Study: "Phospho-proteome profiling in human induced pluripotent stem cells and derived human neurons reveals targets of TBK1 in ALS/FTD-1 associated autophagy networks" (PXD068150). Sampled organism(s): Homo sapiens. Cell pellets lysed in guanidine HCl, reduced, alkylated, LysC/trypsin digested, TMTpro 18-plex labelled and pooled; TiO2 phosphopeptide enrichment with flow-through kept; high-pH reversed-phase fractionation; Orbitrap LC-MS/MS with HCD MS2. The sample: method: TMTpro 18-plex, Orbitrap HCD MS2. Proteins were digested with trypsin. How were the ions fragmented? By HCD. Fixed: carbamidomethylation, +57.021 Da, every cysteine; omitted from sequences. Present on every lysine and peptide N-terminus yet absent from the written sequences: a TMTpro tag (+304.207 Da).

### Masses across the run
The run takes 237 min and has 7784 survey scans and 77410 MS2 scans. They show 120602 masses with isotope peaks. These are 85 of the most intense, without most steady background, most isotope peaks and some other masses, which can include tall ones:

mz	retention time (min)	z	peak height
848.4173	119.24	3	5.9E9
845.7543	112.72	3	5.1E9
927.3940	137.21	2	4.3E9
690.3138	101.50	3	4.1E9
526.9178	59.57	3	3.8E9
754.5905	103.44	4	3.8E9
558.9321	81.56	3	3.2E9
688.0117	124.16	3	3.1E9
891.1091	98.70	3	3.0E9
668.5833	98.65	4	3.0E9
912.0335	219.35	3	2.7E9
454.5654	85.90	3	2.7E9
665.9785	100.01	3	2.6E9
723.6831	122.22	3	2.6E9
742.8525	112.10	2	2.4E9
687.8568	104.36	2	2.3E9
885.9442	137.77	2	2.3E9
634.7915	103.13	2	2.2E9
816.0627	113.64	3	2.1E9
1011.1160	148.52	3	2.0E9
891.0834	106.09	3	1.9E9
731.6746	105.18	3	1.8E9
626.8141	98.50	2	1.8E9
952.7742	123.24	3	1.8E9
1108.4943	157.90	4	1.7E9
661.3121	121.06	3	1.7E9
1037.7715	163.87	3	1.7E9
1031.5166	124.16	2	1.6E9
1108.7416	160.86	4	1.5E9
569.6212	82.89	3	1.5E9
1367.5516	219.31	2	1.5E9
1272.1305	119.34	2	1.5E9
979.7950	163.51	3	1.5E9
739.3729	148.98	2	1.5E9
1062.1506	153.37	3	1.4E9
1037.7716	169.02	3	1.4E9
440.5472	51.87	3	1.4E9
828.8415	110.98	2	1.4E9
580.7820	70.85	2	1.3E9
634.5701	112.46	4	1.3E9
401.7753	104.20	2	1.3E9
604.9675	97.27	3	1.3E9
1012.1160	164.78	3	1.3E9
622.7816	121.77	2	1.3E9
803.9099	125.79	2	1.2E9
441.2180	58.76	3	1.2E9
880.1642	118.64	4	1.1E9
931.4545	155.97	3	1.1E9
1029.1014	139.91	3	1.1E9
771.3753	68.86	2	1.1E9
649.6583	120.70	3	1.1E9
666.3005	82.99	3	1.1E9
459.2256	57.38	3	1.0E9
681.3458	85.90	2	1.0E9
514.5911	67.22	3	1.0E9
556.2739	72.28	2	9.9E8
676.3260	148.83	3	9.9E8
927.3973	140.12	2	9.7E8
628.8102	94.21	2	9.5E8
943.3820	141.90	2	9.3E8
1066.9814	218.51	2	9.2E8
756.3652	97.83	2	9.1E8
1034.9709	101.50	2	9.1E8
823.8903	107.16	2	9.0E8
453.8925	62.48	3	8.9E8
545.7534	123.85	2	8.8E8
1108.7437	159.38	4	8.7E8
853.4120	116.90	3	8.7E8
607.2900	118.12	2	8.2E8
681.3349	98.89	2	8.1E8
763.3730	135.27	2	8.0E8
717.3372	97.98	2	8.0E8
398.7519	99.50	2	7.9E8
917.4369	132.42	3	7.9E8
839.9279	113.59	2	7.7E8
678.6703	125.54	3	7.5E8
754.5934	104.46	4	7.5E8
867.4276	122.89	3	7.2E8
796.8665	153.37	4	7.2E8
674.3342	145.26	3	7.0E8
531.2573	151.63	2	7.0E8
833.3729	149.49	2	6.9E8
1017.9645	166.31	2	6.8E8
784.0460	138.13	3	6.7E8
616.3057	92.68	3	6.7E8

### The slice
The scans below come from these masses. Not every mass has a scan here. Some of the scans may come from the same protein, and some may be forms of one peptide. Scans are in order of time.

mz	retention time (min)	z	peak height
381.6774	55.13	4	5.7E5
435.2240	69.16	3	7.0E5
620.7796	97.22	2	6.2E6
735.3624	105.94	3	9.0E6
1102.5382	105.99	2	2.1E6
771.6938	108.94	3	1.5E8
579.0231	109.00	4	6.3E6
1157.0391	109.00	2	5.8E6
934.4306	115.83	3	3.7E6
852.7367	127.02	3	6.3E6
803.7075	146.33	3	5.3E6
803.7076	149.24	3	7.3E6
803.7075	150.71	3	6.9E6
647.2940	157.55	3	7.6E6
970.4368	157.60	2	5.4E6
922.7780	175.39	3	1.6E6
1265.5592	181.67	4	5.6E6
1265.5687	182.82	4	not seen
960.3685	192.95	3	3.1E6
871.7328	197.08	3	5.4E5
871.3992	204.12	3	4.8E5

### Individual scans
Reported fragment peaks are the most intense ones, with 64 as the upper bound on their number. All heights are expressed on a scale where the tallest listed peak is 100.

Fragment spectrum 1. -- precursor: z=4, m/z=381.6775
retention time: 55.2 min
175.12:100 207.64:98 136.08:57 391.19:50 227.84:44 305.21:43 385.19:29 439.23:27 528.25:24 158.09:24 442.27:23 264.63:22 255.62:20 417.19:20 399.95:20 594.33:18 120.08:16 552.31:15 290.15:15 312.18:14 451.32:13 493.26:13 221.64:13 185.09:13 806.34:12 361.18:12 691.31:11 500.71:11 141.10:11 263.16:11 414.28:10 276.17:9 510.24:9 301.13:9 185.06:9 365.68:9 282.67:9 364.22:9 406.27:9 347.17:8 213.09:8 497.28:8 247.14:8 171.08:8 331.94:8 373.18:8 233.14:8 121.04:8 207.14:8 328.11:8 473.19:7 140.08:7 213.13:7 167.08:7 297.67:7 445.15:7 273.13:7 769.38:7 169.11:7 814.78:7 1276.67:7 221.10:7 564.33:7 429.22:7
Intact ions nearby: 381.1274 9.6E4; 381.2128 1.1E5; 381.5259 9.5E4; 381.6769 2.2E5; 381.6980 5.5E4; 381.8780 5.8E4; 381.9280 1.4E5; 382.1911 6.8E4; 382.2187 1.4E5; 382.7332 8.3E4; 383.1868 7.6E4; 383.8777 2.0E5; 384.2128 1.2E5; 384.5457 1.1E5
Candidate peptides: {"HM[+15.9949]EDYHTDR": "99%"}
Source protein: Isoform 1 of Rho guanine nucleotide exchange factor 7 (ARHGEF7, Q14155-1) (or a close relative)
Marked peaks: 136.08 is immonium Y | 158.09 is y1-NH3 | 175.12 is y1 | 221.64 is b1^2 | 255.62 is y4-H2O^2 | 264.63 is y4^2 | 290.15 is y2 | 305.21 is cleaved tag | 365.68 is p-CH4SO^4 | 373.18 is y3-H2O | 391.19 is y3 | 414.28 is a1 | 417.19 is b4^2 | 442.27 is b1 | 510.24 is y4-H2O | 528.25 is y4 | 691.31 is y5 | 769.38 is b4-CH4SO | 806.34 is y6

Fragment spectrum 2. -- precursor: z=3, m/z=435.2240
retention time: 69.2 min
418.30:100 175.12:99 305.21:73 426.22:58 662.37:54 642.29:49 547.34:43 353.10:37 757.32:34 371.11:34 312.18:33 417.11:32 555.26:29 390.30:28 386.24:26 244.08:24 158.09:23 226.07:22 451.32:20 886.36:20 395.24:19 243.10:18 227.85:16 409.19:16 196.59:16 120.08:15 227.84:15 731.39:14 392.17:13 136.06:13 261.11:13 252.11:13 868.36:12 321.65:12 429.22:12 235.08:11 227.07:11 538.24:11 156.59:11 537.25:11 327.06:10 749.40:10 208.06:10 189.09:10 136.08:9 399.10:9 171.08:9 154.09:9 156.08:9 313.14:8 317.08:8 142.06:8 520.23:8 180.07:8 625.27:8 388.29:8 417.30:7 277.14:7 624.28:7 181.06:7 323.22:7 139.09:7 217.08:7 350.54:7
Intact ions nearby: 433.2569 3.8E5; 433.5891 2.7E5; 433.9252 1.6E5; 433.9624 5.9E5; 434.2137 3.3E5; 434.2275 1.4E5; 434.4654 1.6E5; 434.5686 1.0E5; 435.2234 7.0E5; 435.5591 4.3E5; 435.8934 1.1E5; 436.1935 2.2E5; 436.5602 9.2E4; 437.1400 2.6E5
Candidate peptides: {"LEDSENHR": "99%"}
Source protein: Isoform 1 of Rho guanine nucleotide exchange factor 7 (ARHGEF7, Q14155-1) (or a close relative)
Marked peaks: 156.59 is y2^2 | 158.09 is y1-NH3 | 175.12 is y1 | 189.09 is internal-SE-CO | 217.08 is internal-SE | 252.11 is internal-NH | 305.21 is cleaved tag | 312.18 is y2 | 313.14 is y5-NH3^2 | 321.65 is y5^2 | 390.30 is a1 | 409.19 is y3-NH3 | 418.30 is b1 | 426.22 is y3 | 429.22 is p-H2O^3 | 537.25 is y4-H2O | 538.24 is y4-NH3 | 547.34 is b2 | 555.26 is y4 | 624.28 is y5-H2O | 625.27 is y5-NH3 | 642.29 is y5 | 662.37 is b3 | 731.39 is b4-H2O | 749.40 is b4 | 757.32 is y6 | 868.36 is y7-H2O | 886.36 is y7

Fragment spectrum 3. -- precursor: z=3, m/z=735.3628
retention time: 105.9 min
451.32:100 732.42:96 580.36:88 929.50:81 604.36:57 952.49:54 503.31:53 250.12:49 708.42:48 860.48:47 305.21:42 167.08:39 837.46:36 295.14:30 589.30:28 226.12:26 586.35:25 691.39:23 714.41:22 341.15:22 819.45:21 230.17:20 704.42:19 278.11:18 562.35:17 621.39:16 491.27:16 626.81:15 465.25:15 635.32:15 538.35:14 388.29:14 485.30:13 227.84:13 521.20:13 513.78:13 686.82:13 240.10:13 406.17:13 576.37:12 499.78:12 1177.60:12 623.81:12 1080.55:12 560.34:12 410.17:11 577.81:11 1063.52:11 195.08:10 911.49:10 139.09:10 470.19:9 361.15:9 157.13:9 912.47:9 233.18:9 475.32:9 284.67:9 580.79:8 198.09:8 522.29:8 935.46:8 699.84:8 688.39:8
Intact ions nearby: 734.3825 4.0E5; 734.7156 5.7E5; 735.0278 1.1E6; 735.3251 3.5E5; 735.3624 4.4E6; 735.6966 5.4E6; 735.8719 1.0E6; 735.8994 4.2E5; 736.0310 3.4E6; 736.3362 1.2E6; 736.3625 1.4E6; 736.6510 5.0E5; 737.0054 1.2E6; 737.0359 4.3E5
Candidate peptides: {"PTTQQS[+79.9663]PQDEQEK": "99%"}
Source protein: Vacuolar protein sorting-associated protein 35 (VPS35, Q96QK1)
Marked peaks: 226.12 is internal-PQ | 305.21 is cleaved tag | 341.15 is internal-PQD | 451.32 is y1 | 470.19 is internal-PQDE | 475.32 is a2 | 485.30 is b2-H2O | 503.31 is b2 | 562.35 is y2-H2O | 576.37 is a3 | 580.36 is y2 | 580.79 is y7-NH3^2 | 586.35 is b3-H2O | 589.30 is y7^2 | 604.36 is b3 | 623.81 is y8-H3PO4^2 | 691.39 is y3-NH3 | 704.42 is a4 | 708.42 is y3 | 714.41 is b4-H2O | 732.42 is b4 | 819.45 is y4-H2O | 837.46 is y4 | 860.48 is b5 | 929.50 is b6-H3PO4 | 935.46 is y5-NH3 | 952.49 is y5 | 1063.52 is y6-NH3 | 1080.55 is y6 | 1177.60 is y7

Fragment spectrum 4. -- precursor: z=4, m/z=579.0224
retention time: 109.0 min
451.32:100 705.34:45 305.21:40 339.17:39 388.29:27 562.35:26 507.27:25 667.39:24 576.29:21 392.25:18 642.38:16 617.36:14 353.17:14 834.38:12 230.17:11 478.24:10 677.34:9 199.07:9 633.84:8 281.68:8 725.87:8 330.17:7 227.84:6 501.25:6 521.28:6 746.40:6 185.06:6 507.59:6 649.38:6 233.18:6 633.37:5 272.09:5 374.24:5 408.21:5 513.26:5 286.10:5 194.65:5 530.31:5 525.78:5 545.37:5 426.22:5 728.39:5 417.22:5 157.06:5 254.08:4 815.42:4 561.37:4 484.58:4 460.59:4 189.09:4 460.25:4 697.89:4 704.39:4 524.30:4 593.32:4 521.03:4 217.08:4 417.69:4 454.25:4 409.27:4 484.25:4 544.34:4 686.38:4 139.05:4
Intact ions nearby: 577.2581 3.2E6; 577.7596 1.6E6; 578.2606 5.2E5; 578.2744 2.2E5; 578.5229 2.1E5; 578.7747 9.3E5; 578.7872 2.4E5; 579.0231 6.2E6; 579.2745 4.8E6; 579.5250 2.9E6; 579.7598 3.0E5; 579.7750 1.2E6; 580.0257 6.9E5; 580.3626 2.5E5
Candidate peptides: {"SDS[+79.9663]EEKS[+79.9663]DSEK": "90%", "SDS[+79.9663]EEKSDS[+79.9663]EK": "5%"}
These differ only in where the modification sits.
Source protein: Translocation protein SEC62 (SEC62, Q99442)
Marked peaks, taking the likeliest candidate: 189.09 is internal-SE-CO | 199.07 is internal-SE-H2O | 217.08 is internal-SE | 281.68 is y2-H2O^2 | 305.21 is cleaved tag | 392.25 is b1 | 426.22 is y5-H3PO4^2 | 451.32 is y1 | 507.27 is b2 | 562.35 is y2-H2O | 576.29 is b3-H3PO4 | 633.84 is b6-H3PO4^2 | 642.38 is y6-H3PO4^2 | 649.38 is y3-H2O | 667.39 is y3 | 705.34 is b4-H3PO4 | 834.38 is b5-H3PO4

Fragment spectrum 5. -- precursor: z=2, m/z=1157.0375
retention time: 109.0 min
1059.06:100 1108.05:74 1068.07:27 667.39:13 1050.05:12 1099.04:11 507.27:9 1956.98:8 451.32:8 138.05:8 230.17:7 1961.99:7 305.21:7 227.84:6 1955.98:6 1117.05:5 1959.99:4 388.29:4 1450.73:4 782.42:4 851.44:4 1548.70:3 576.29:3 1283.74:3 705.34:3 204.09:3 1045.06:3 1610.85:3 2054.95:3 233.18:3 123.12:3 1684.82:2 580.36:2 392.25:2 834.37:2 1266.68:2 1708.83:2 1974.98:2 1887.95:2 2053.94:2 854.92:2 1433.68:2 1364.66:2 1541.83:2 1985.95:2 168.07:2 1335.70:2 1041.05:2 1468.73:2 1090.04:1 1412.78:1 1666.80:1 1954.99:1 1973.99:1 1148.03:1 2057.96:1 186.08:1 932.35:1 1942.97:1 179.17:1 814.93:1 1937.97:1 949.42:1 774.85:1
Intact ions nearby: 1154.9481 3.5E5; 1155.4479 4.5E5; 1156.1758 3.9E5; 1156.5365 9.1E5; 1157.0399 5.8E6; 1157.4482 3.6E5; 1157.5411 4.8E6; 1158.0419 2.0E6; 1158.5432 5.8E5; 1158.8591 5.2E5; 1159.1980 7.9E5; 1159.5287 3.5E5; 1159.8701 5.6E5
The same neutral mass as scan 4, in a different charge state and at about the same time. Shared peaks include that scan's b1, b2, y1 and y3.
Candidate peptides: {"SDS[+79.9663]EEKS[+79.9663]DSEK": "99%"}
Source protein: Translocation protein SEC62 (SEC62, Q99442)
Marked peaks: 305.21 is cleaved tag | 392.25 is b1 | 451.32 is y1 | 507.27 is b2 | 576.29 is b3-H3PO4 | 580.36 is y2 | 667.39 is y3 | 705.34 is b4-H3PO4 | 774.85 is b8-H3PO4^2 | 782.42 is y4 | 834.37 is b5-H3PO4 | 851.44 is y5-H3PO4 | 854.92 is y9-H3PO4^2 | 932.35 is b5 | 949.42 is y5 | 1108.05 is p-H3PO4^2 | 1148.03 is p-H2O^2 | 1266.68 is b6-H3PO4 | 1283.74 is y6-H3PO4 | 1364.66 is b6 | 1412.78 is y7-H3PO4 | 1433.68 is b7-H3PO4 | 1541.83 is y8-H3PO4 | 1548.70 is b8-H3PO4 | 1708.83 is y9-H3PO4

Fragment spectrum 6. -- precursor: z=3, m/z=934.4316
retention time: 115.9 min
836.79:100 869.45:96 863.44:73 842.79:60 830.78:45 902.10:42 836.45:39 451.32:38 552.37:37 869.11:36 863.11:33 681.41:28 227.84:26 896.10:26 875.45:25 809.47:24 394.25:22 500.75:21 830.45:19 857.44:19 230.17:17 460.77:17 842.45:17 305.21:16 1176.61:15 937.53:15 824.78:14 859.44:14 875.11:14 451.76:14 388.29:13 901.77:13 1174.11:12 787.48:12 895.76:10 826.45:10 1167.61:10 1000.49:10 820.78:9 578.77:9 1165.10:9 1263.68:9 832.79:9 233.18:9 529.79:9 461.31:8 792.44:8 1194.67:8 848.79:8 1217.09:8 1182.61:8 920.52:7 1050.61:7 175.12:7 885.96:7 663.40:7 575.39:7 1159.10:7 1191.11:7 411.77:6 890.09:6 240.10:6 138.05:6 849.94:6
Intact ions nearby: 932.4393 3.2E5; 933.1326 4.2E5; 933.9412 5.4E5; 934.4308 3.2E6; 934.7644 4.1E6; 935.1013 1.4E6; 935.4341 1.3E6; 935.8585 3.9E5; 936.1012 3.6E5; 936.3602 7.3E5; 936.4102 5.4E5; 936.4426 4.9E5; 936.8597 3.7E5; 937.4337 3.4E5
Candidate peptides: {"RRST[+79.9663]DSS[+79.9663]SVS[+79.9663]GSLQQETK": "20%", "RRS[+79.9663]TDSS[+79.9663]SVS[+79.9663]GSLQQETK": "20%", "RRS[+79.9663]TDS[+79.9663]SSVS[+79.9663]GSLQQETK": "10%", "RRST[+79.9663]DS[+79.9663]SSVS[+79.9663]GSLQQETK": "10%"}
These differ only in where the modification sits.
Source protein: Caspase activity and apoptosis inhibitor 1 (CAAP1, Q9H8G2), if the peptide is right
Marked peaks, taking the likeliest candidate: 305.21 is cleaved tag | 394.25 is b4-H3PO4^2 | 451.32 is y1 | 451.76 is b5-H3PO4^2 | 461.31 is b1 | 500.75 is b5^2 | 552.37 is y2 | 578.77 is b7-H3PO4^2 | 663.40 is y3-H2O | 681.41 is y3 | 787.48 is b4-H3PO4 | 792.44 is y4-NH3 | 809.47 is y4 | 901.77 is p-H3PO4^3 | 937.53 is y5 | 1000.49 is b5 | 1050.61 is y6 | 1194.67 is y8 | 1263.68 is y9-H3PO4

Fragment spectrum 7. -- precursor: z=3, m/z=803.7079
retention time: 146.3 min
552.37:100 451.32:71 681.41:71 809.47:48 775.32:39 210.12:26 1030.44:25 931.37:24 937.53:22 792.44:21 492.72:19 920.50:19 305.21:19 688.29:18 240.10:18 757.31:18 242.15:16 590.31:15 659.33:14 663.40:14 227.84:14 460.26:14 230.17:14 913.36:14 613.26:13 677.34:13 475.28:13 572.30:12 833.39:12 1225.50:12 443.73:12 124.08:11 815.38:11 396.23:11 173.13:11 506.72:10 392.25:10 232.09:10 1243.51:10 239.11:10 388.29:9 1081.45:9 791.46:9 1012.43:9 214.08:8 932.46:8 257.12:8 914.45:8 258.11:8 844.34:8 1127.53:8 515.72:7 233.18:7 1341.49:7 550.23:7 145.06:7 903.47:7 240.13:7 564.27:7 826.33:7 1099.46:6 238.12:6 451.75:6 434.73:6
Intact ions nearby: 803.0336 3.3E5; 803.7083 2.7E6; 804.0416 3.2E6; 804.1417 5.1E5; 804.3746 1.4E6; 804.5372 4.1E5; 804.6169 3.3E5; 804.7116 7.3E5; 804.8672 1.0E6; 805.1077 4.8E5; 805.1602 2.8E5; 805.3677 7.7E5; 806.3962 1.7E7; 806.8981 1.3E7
Candidate peptides: {"ST[+79.9663]DSSS[+79.9663]VSGSLQQETK": "55%", "ST[+79.9663]DSS[+79.9663]SVSGSLQQETK": "35%"}
These differ only in where the modification sits.
Source protein: Caspase activity and apoptosis inhibitor 1 (CAAP1, Q9H8G2)
Marked peaks, taking the likeliest candidate: 145.06 is internal-SG | 214.08 is internal-SGS-H2O | 232.09 is internal-SGS | 240.10 is internal-QE-H2O | 242.15 is internal-LQ | 257.12 is internal-QQ | 258.11 is internal-QE | 305.21 is cleaved tag | 392.25 is b1 | 396.23 is y4-H2O^2 | 451.32 is y1 | 460.26 is y5-H2O^2 | 475.28 is b2-H3PO4 | 552.37 is y2 | 590.31 is b3-H3PO4 | 663.40 is y3-H2O | 677.34 is b4-H3PO4 | 681.41 is y3 | 688.29 is b3 | 757.31 is b4-H2O | 775.32 is b4 | 791.46 is y4-H2O | 792.44 is y4-NH3 | 809.47 is y4 | 844.34 is b5-H2O | 920.50 is y5-NH3 | 931.37 is b6-H3PO4 | 937.53 is y5 | 1030.44 is b7-H3PO4 | 1341.49 is b10-H2O

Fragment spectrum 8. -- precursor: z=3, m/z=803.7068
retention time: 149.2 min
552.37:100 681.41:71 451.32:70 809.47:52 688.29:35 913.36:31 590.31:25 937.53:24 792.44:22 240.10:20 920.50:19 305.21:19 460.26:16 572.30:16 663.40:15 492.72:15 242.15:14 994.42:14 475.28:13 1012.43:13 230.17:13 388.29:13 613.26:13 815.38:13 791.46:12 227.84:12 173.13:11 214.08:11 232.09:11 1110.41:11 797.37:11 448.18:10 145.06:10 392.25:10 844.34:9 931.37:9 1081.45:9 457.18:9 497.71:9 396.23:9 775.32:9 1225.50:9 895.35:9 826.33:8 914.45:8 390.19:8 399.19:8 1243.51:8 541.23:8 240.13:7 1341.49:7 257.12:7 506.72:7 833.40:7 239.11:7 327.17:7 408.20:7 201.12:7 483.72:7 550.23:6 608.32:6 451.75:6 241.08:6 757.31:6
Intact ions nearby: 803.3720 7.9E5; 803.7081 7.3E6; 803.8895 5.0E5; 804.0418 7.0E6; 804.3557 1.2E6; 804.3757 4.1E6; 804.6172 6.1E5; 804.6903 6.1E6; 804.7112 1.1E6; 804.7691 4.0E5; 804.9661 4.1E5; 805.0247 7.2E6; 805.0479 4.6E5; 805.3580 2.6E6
Candidate peptides: {"ST[+79.9663]DSS[+79.9663]SVSGSLQQETK": "65%", "ST[+79.9663]DSSS[+79.9663]VSGSLQQETK": "10%", "ST[+79.9663]DS[+79.9663]SSVSGSLQQETK": "10%", "STDS[+79.9663]S[+79.9663]SVSGSLQQETK": "5%"}
These differ only in where the modification sits.
Source protein: Caspase activity and apoptosis inhibitor 1 (CAAP1, Q9H8G2)
Marked peaks, taking the likeliest candidate: 145.06 is internal-SG | 173.13 is internal-SL-CO | 201.12 is internal-SL | 214.08 is internal-SGS-H2O | 232.09 is internal-SGS | 242.15 is internal-LQ | 257.12 is internal-QQ | 305.21 is cleaved tag | 392.25 is b1 | 396.23 is y4-H2O^2 | 451.32 is y1 | 460.26 is y5-H2O^2 | 475.28 is b2-H3PO4 | 552.37 is y2 | 590.31 is b3-H3PO4 | 663.40 is y3-H2O | 681.41 is y3 | 688.29 is b3 | 757.31 is b4-H2O | 775.32 is b4 | 791.46 is y4-H2O | 792.44 is y4-NH3 | 809.47 is y4 | 844.34 is b5-H3PO4 | 920.50 is y5-NH3 | 931.37 is b6-H3PO4 | 937.53 is y5 | 1110.41 is b7-H2O | 1341.49 is b10-H2O

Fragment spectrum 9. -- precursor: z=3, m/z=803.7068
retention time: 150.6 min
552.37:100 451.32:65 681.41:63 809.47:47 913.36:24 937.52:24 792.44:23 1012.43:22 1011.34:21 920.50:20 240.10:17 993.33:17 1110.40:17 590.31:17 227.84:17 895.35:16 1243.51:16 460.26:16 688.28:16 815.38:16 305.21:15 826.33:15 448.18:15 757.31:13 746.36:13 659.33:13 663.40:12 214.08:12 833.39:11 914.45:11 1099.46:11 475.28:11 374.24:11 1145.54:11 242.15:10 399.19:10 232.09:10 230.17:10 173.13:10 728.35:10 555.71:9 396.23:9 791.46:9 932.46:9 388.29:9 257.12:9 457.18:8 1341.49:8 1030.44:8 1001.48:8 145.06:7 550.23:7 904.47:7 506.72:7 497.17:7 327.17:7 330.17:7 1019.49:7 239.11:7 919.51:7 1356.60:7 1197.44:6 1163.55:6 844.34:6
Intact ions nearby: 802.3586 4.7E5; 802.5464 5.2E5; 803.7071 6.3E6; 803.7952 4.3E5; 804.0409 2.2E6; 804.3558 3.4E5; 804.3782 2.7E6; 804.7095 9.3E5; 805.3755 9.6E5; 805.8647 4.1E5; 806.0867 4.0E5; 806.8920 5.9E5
Candidate peptides: {"S[+79.9663]TDS[+79.9663]SSVSGSLQQETK": "70%", "ST[+79.9663]DS[+79.9663]SSVSGSLQQETK": "15%", "S[+79.9663]TDSS[+79.9663]SVSGSLQQETK": "10%"}
These differ only in where the modification sits.
Source protein: Caspase activity and apoptosis inhibitor 1 (CAAP1, Q9H8G2)
Marked peaks, taking the likeliest candidate: 145.06 is internal-SG | 214.08 is internal-SGS-H2O | 232.09 is internal-SGS | 242.15 is internal-LQ | 257.12 is internal-QQ | 305.21 is cleaved tag | 396.23 is y4-H2O^2 | 451.32 is y1 | 460.26 is y5-H2O^2 | 475.28 is b2-H3PO4 | 552.37 is y2 | 590.31 is b3-H3PO4 | 663.40 is y3-H2O | 681.41 is y3 | 688.28 is b3 | 757.31 is b4-H3PO4 | 791.46 is y4-H2O | 792.44 is y4-NH3 | 809.47 is y4 | 844.34 is b5-H3PO4 | 919.51 is y5-H2O | 920.50 is y5-NH3 | 937.52 is y5 | 1011.34 is b6-H2O | 1030.44 is b7-H3PO4 | 1110.40 is b7-H2O | 1197.44 is b8-H2O | 1341.49 is b10-H2O

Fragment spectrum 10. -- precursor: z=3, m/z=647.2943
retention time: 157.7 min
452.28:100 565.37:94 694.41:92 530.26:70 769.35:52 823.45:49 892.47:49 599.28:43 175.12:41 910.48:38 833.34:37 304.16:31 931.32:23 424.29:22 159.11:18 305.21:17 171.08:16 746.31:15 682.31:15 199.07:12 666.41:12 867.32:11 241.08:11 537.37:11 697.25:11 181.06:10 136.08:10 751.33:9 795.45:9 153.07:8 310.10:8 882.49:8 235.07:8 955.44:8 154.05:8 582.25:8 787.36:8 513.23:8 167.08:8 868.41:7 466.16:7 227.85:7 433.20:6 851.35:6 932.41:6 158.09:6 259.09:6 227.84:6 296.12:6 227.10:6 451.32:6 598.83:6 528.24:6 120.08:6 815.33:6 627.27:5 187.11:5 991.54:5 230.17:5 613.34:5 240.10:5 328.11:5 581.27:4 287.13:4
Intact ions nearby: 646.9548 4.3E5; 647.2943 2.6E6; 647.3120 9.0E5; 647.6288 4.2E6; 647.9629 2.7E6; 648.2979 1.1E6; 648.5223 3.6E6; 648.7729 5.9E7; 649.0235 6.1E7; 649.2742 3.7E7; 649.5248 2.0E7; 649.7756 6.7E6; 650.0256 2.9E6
Candidate peptides: {"FLEESVSM[+15.9949]S[+79.9663]PEER": "99%"}
Source protein: Ubiquitin carboxyl-terminal hydrolase isozyme L3 (UCHL3, P15374)
Marked peaks: 120.08 is immonium F | 158.09 is y1-NH3 | 159.11 is internal-SV-CO | 175.12 is y1 | 187.11 is internal-SV | 227.10 is internal-PE | 235.07 is internal-SM[+15.9949] | 241.08 is internal-EE-H2O | 259.09 is internal-EE | 287.13 is y2-NH3 | 304.16 is y2 | 305.21 is cleaved tag | 424.29 is a1 | 433.20 is y3 | 452.28 is b1 | 466.16 is y7^2 | 513.23 is y4-NH3 | 530.26 is y4 | 537.37 is a2 | 565.37 is b2 | 599.28 is y5-H3PO4 | 666.41 is a3 | 694.41 is b3 | 697.25 is y5 | 746.31 is y6-H3PO4 | 795.45 is a4 | 823.45 is b4 | 833.34 is y7-H3PO4 | 867.32 is y7-CH4SO | 882.49 is a5 | 892.47 is b5-H2O | 910.48 is b5 | 931.32 is y7 | 932.41 is y8-H3PO4 | 991.54 is b6-H2O

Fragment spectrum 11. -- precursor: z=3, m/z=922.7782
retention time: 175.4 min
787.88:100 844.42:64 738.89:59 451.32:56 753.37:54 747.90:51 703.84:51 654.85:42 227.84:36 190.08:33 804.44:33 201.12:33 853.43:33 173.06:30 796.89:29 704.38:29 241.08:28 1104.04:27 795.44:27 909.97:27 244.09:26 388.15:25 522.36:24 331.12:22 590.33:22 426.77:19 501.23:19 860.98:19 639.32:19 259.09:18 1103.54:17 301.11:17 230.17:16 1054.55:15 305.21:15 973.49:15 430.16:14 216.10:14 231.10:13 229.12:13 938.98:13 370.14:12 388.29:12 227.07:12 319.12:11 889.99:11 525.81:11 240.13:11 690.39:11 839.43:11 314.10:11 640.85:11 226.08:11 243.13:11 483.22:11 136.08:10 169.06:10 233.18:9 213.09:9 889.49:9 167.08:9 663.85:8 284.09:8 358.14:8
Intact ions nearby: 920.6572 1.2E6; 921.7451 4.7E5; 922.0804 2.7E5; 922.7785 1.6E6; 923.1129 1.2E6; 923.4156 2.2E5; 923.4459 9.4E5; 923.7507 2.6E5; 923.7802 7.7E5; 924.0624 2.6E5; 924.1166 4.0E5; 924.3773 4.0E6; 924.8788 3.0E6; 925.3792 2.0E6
Candidate peptides: {"KDS[+79.9663]EEEVSLLGSQDIEEGN": "99%"}
Source protein: V-type proton ATPase 116 kDa subunit a 2 (ATP6V0A2, Q9Y487)
Marked peaks: 173.06 is y2-NH3 | 190.08 is y2 | 201.12 is internal-SL | 216.10 is internal-SQ | 229.12 is internal-EV | 231.10 is internal-EE-CO | 241.08 is internal-EE-H2O | 243.13 is internal-IE | 244.09 is internal-QD | 259.09 is internal-EE | 301.11 is y3-H2O | 305.21 is cleaved tag | 319.12 is y3 | 331.12 is internal-SQD | 388.15 is internal-GSQD | 426.77 is b2^2 | 430.16 is y4-H2O | 525.81 is b4-H3PO4^2 | 590.33 is b5-H3PO4^2 | 639.32 is b5^2 | 654.85 is b6-H3PO4^2 | 703.84 is b6^2 | 704.38 is b7-H3PO4^2 | 747.90 is b8-H3PO4^2 | 753.37 is b7^2 | 787.88 is b8-H2O^2 | 796.89 is b8^2 | 804.44 is b9-H3PO4^2 | 844.42 is b9-H2O^2 | 853.43 is b9^2 | 860.98 is b10-H3PO4^2 | 889.49 is b11-H3PO4^2 | 889.99 is b11-H3PO4^2 isotope | 909.97 is b10^2 | 973.49 is b12-NH3^2 | 1054.55 is b14-H3PO4^2 | 1103.54 is b14^2 | 1104.04 is b14^2 isotope

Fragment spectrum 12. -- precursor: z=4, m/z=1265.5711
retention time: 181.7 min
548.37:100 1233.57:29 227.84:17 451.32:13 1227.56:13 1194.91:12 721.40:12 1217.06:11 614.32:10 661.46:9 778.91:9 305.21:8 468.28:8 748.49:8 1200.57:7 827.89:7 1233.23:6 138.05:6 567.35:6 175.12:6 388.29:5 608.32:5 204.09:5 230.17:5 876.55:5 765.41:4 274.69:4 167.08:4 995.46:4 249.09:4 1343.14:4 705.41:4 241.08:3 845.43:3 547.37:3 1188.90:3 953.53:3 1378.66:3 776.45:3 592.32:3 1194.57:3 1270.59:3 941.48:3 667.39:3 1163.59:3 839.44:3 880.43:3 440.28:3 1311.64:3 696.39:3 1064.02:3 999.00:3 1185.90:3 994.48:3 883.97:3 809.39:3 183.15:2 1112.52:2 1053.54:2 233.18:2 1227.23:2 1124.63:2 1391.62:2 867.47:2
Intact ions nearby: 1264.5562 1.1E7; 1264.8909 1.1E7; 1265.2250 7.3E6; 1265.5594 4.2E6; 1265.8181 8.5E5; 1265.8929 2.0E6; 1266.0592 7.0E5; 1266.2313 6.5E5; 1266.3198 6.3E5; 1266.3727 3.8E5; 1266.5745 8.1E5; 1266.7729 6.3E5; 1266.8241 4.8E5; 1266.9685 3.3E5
Candidate peptides: {"YVES[+79.9663]DDEKPLDDETVNEDAS[+79.9663]NENSENDITM[+15.9949]QSLPK": "45%", "YVES[+79.9663]DDEKPLDDETVNEDASNENS[+79.9663]ENDITM[+15.9949]QSLPK": "45%"}
These differ only in where the modification sits.
Source protein: Transcriptional regulator ATRX (ATRX, P46100)
Marked peaks, taking the likeliest candidate: 249.09 is internal-TM[+15.9949] | 274.69 is y2^2 | 305.21 is cleaved tag | 440.28 is a1 | 451.32 is y1 | 468.28 is b1 | 548.37 is y2 | 567.35 is b2 | 661.46 is y3 | 696.39 is b3 | 748.49 is y4 | 765.41 is b4-H3PO4 | 778.91 is b8-H3PO4^2 | 827.89 is b8^2 | 876.55 is y5 | 880.43 is b5-H3PO4 | 883.97 is b10-H3PO4^2 | 941.48 is b11-H3PO4^2 | 995.46 is b6-H3PO4 | 999.00 is b12-H3PO4^2 | 1112.52 is b13^2 | 1124.63 is y7 | 1163.59 is b15-H3PO4^2 | 1391.62 is b18^2

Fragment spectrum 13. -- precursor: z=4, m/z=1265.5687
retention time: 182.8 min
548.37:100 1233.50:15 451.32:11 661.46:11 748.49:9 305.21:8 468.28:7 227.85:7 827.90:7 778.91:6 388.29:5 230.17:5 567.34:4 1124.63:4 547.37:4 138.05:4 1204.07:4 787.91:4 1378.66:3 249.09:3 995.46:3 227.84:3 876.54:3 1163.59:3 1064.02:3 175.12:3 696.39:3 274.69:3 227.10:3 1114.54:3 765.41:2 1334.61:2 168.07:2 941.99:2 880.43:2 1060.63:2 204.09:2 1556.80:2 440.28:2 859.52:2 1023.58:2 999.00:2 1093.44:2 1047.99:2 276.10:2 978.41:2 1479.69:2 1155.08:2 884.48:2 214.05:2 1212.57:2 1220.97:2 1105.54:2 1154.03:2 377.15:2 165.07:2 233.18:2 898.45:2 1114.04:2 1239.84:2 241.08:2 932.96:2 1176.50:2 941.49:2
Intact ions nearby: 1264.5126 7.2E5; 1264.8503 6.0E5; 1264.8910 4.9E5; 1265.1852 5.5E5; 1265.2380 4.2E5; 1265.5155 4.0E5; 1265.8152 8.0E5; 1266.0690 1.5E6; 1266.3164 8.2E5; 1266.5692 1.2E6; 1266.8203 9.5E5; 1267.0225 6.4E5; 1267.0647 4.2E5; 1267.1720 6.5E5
Candidate peptides: {"YVES[+79.9663]DDEKPLDDETVNEDASNENS[+79.9663]ENDITM[+15.9949]QSLPK": "50%", "YVES[+79.9663]DDEKPLDDETVNEDAS[+79.9663]NENSENDITM[+15.9949]QSLPK": "45%"}
These differ only in where the modification sits.
Source protein: Transcriptional regulator ATRX (ATRX, P46100)
Marked peaks, taking the likeliest candidate: 249.09 is internal-TM[+15.9949] | 274.69 is y2^2 | 276.10 is internal-M[+15.9949]Q | 305.21 is cleaved tag | 377.15 is internal-TM[+15.9949]Q | 440.28 is a1 | 451.32 is y1 | 468.28 is b1 | 548.37 is y2 | 567.34 is b2 | 661.46 is y3 | 696.39 is b3 | 748.49 is y4 | 765.41 is b4-H3PO4 | 778.91 is b8-H3PO4^2 | 827.90 is b8^2 | 859.52 is y5-NH3 | 876.54 is y5 | 880.43 is b5-H3PO4 | 932.96 is b10^2 | 941.49 is b11-H3PO4^2 | 941.99 is b11-H3PO4^2 isotope | 978.41 is b5 | 995.46 is b6-H3PO4 | 999.00 is b12-H3PO4^2 | 1023.58 is y6 | 1047.99 is b12^2 | 1060.63 is y7-CH4SO | 1093.44 is b6 | 1114.04 is b14-H3PO4^2 | 1114.54 is b14-H3PO4^2 isotope | 1124.63 is y7 | 1154.03 is b14-H2O^2 | 1163.59 is b15-H3PO4^2 | 1204.07 is b15-NH3^2 | 1212.57 is b15^2 | 1556.80 is b8-H3PO4

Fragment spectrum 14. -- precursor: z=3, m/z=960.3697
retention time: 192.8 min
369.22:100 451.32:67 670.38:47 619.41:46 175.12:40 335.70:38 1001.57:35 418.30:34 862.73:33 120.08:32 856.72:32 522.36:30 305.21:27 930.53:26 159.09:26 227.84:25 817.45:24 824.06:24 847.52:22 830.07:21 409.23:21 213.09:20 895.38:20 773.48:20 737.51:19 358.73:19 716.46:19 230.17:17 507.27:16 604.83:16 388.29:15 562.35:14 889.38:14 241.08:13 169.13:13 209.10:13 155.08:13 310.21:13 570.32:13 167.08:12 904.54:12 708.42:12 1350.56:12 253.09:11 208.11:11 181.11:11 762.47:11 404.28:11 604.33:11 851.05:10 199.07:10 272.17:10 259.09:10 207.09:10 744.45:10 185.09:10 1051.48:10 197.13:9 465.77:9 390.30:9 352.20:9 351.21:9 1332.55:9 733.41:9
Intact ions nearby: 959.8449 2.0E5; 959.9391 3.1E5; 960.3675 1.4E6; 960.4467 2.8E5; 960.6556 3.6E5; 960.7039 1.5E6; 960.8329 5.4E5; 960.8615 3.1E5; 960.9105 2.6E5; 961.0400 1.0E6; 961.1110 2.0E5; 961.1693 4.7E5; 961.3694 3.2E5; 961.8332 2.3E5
Candidate peptides: {"LHDFLAHS[+79.9663]S[+79.9663]EES[+79.9663]EETSS[+79.9663]PPR": "20%", "LHDFLAHS[+79.9663]SEES[+79.9663]EETS[+79.9663]S[+79.9663]PPR": "15%", "LHDFLAHS[+79.9663]SEES[+79.9663]EET[+79.9663]SS[+79.9663]PPR": "15%", "LHDFLAHS[+79.9663]S[+79.9663]EESEET[+79.9663]SS[+79.9663]PPR": "10%"}
These differ only in where the modification sits.
Source protein: Transcriptional regulator ATRX (ATRX, P46100), if the peptide is right
Marked peaks, taking the likeliest candidate: 120.08 is immonium F | 175.12 is y1 | 272.17 is y2 | 305.21 is cleaved tag | 335.70 is b3^2 | 351.21 is y3-H2O | 352.20 is y3-NH3 | 369.22 is y3 | 390.30 is a1 | 409.23 is b4^2 | 418.30 is b1 | 465.77 is b5^2 | 604.33 is b8-H3PO4^2 | 670.38 is b3 | 817.45 is b4 | 862.73 is y13-NH3^2 | 930.53 is b5 | 1001.57 is b6

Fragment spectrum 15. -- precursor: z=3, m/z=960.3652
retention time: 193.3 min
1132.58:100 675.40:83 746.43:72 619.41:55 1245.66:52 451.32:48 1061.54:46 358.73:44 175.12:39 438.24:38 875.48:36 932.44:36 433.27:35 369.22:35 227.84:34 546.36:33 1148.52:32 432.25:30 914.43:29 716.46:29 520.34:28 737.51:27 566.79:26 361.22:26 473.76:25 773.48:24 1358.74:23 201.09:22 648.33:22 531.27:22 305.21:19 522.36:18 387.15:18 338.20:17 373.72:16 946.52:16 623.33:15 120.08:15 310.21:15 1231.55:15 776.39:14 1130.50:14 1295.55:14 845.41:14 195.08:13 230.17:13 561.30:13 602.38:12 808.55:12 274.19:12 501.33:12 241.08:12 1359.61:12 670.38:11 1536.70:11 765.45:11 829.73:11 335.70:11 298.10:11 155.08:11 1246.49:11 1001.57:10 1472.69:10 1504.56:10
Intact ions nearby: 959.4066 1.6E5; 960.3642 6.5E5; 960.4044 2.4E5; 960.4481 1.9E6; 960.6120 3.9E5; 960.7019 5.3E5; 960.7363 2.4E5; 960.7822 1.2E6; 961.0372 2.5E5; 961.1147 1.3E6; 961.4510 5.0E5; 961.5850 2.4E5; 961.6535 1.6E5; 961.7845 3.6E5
Candidate peptides: unassigned

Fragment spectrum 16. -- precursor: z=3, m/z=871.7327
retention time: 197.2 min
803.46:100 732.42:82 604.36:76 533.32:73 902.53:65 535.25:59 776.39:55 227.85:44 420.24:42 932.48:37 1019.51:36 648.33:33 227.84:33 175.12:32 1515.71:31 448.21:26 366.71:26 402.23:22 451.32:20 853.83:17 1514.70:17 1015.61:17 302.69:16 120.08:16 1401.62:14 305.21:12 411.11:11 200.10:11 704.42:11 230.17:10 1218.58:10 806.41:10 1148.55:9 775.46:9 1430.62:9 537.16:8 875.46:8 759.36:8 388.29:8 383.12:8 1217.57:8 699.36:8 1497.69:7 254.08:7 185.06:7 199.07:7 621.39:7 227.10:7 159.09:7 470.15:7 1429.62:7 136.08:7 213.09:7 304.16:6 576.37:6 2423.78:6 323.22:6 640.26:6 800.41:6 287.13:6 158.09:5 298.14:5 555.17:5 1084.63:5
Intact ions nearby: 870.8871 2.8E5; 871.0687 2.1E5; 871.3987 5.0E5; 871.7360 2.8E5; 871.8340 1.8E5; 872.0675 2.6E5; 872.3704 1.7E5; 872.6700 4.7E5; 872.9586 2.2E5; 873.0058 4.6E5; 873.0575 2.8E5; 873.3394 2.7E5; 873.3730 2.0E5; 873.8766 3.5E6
Candidate peptides: {"DLAQAVLS[+79.9663]DS[+79.9663]ESGVQLSGSER via the M+1 peak": "99%"}
Source protein: Rootletin (CROCC, Q5TZA2)
Marked peaks: 158.09 is y1-NH3 | 175.12 is y1 | 200.10 is internal-AQ | 287.13 is y2-NH3 | 304.16 is y2 | 305.21 is cleaved tag | 420.24 is b1 | 448.21 is y4 | 533.32 is b2 | 535.25 is y5 | 576.37 is a3 | 604.36 is b3 | 648.33 is y6 | 704.42 is a4 | 732.42 is b4 | 759.36 is y7-NH3 | 775.46 is a5 | 776.39 is y7 | 803.46 is b5 | 875.46 is y8 | 902.53 is b6 | 932.48 is y9 | 1015.61 is b7 | 1019.51 is y10 | 1084.63 is b8-H3PO4 | 1148.55 is y11 | 1217.57 is y12-H3PO4 | 1218.58 is y12-H3PO4 isotope

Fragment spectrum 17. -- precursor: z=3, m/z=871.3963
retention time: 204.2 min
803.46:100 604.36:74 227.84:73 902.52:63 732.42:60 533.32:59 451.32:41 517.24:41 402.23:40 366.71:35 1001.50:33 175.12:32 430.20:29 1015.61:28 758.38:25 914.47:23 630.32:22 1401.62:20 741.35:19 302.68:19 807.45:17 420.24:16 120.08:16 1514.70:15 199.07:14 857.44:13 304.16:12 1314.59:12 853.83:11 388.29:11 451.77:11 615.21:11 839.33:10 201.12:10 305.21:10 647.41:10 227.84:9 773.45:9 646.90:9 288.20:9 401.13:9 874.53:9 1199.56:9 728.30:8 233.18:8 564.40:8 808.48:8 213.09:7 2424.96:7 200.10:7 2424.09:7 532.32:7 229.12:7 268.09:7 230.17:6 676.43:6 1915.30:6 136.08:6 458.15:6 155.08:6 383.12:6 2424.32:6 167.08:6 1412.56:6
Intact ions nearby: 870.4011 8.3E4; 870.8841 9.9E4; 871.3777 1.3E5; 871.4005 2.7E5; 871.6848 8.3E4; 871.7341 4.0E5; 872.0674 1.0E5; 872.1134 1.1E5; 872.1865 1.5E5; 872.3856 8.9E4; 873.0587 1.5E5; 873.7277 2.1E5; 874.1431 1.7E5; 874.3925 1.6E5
Candidate peptides: {"DLAQAVLSDS[+79.9663]ESGVQLSGS[+79.9663]ER": "75%", "DLAQAVLS[+79.9663]DSESGVQLSGS[+79.9663]ER": "20%"}
These differ only in where the modification sits.
Source protein: Rootletin (CROCC, Q5TZA2)
Marked peaks, taking the likeliest candidate: 175.12 is y1 | 200.10 is internal-AQ | 201.12 is internal-LS | 304.16 is y2 | 305.21 is cleaved tag | 420.24 is b1 | 430.20 is y4-H3PO4 | 517.24 is y5-H3PO4 | 533.32 is b2 | 604.36 is b3 | 615.21 is y5 | 630.32 is y6-H3PO4 | 728.30 is y6 | 732.42 is b4 | 758.38 is y7-H3PO4 | 803.46 is b5 | 839.33 is y7-NH3 | 857.44 is y8-H3PO4 | 874.53 is a6 | 902.52 is b6 | 914.47 is y9-H3PO4 | 1001.50 is y10-H3PO4 | 1015.61 is b7 | 1412.56 is y13-H3PO4

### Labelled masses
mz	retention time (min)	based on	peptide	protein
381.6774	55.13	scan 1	HM[+15.9949]EDYHTDR	ARHGEF7 (or a close relative)
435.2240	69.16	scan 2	LEDSENHR	ARHGEF7 (or a close relative)
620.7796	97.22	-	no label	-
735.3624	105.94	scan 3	PTTQQS[+79.9663]PQDEQEK	VPS35
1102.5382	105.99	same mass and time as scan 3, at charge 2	PTTQQS[+79.9663]PQDEQEK	VPS35
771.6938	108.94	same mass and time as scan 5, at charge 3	SDS[+79.9663]EEKS[+79.9663]DSEK	SEC62
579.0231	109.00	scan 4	SDS[+79.9663]EEKS[+79.9663]DSEK (site uncertain)	SEC62
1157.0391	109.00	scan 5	SDS[+79.9663]EEKS[+79.9663]DSEK	SEC62
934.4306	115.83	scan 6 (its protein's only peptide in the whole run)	RRST[+79.9663]DSS[+79.9663]SVS[+79.9663]GSLQQETK (only a guess)	CAAP1, if the peptide is right (rests on one peptide)
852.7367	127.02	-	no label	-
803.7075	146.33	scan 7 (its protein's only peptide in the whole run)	ST[+79.9663]DSSS[+79.9663]VSGSLQQETK (site uncertain)	CAAP1 (rests on one peptide)
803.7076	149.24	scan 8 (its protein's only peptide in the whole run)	ST[+79.9663]DSS[+79.9663]SVSGSLQQETK (site uncertain)	CAAP1 (rests on one peptide)
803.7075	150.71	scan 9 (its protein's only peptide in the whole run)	S[+79.9663]TDS[+79.9663]SSVSGSLQQETK (site uncertain)	CAAP1 (rests on one peptide)
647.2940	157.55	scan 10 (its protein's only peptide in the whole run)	FLEESVSM[+15.9949]S[+79.9663]PEER	UCHL3 (rests on one peptide)
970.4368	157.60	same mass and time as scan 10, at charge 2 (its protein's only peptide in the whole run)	FLEESVSM[+15.9949]S[+79.9663]PEER	UCHL3 (rests on one peptide)
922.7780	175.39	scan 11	KDS[+79.9663]EEEVSLLGSQDIEEGN	ATP6V0A2
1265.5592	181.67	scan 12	YVES[+79.9663]DDEKPLDDETVNEDAS[+79.9663]NENSENDITM[+15.9949]QSLPK (site uncertain)	ATRX
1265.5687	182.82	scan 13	YVES[+79.9663]DDEKPLDDETVNEDASNENS[+79.9663]ENDITM[+15.9949]QSLPK (site uncertain)	ATRX
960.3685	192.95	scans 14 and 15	LHDFLAHS[+79.9663]S[+79.9663]EES[+79.9663]EETSS[+79.9663]PPR (only a guess)	ATRX, if the peptide is right
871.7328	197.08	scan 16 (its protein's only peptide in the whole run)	DLAQAVLS[+79.9663]DS[+79.9663]ESGVQLSGSER via the M+1 peak	CROCC (rests on one peptide)
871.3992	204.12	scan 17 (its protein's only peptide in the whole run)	DLAQAVLSDS[+79.9663]ESGVQLSGS[+79.9663]ER (site uncertain)	CROCC (rests on one peptide)

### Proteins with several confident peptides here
- Scans 1 and 2: 2 peptides of Isoform 1 of Rho guanine nucleotide exchange factor 7 (ARHGEF7, Q14155-1). These scans cover residues 245-253 and 358-365 of its 646 residues. Each could also come from a close relative.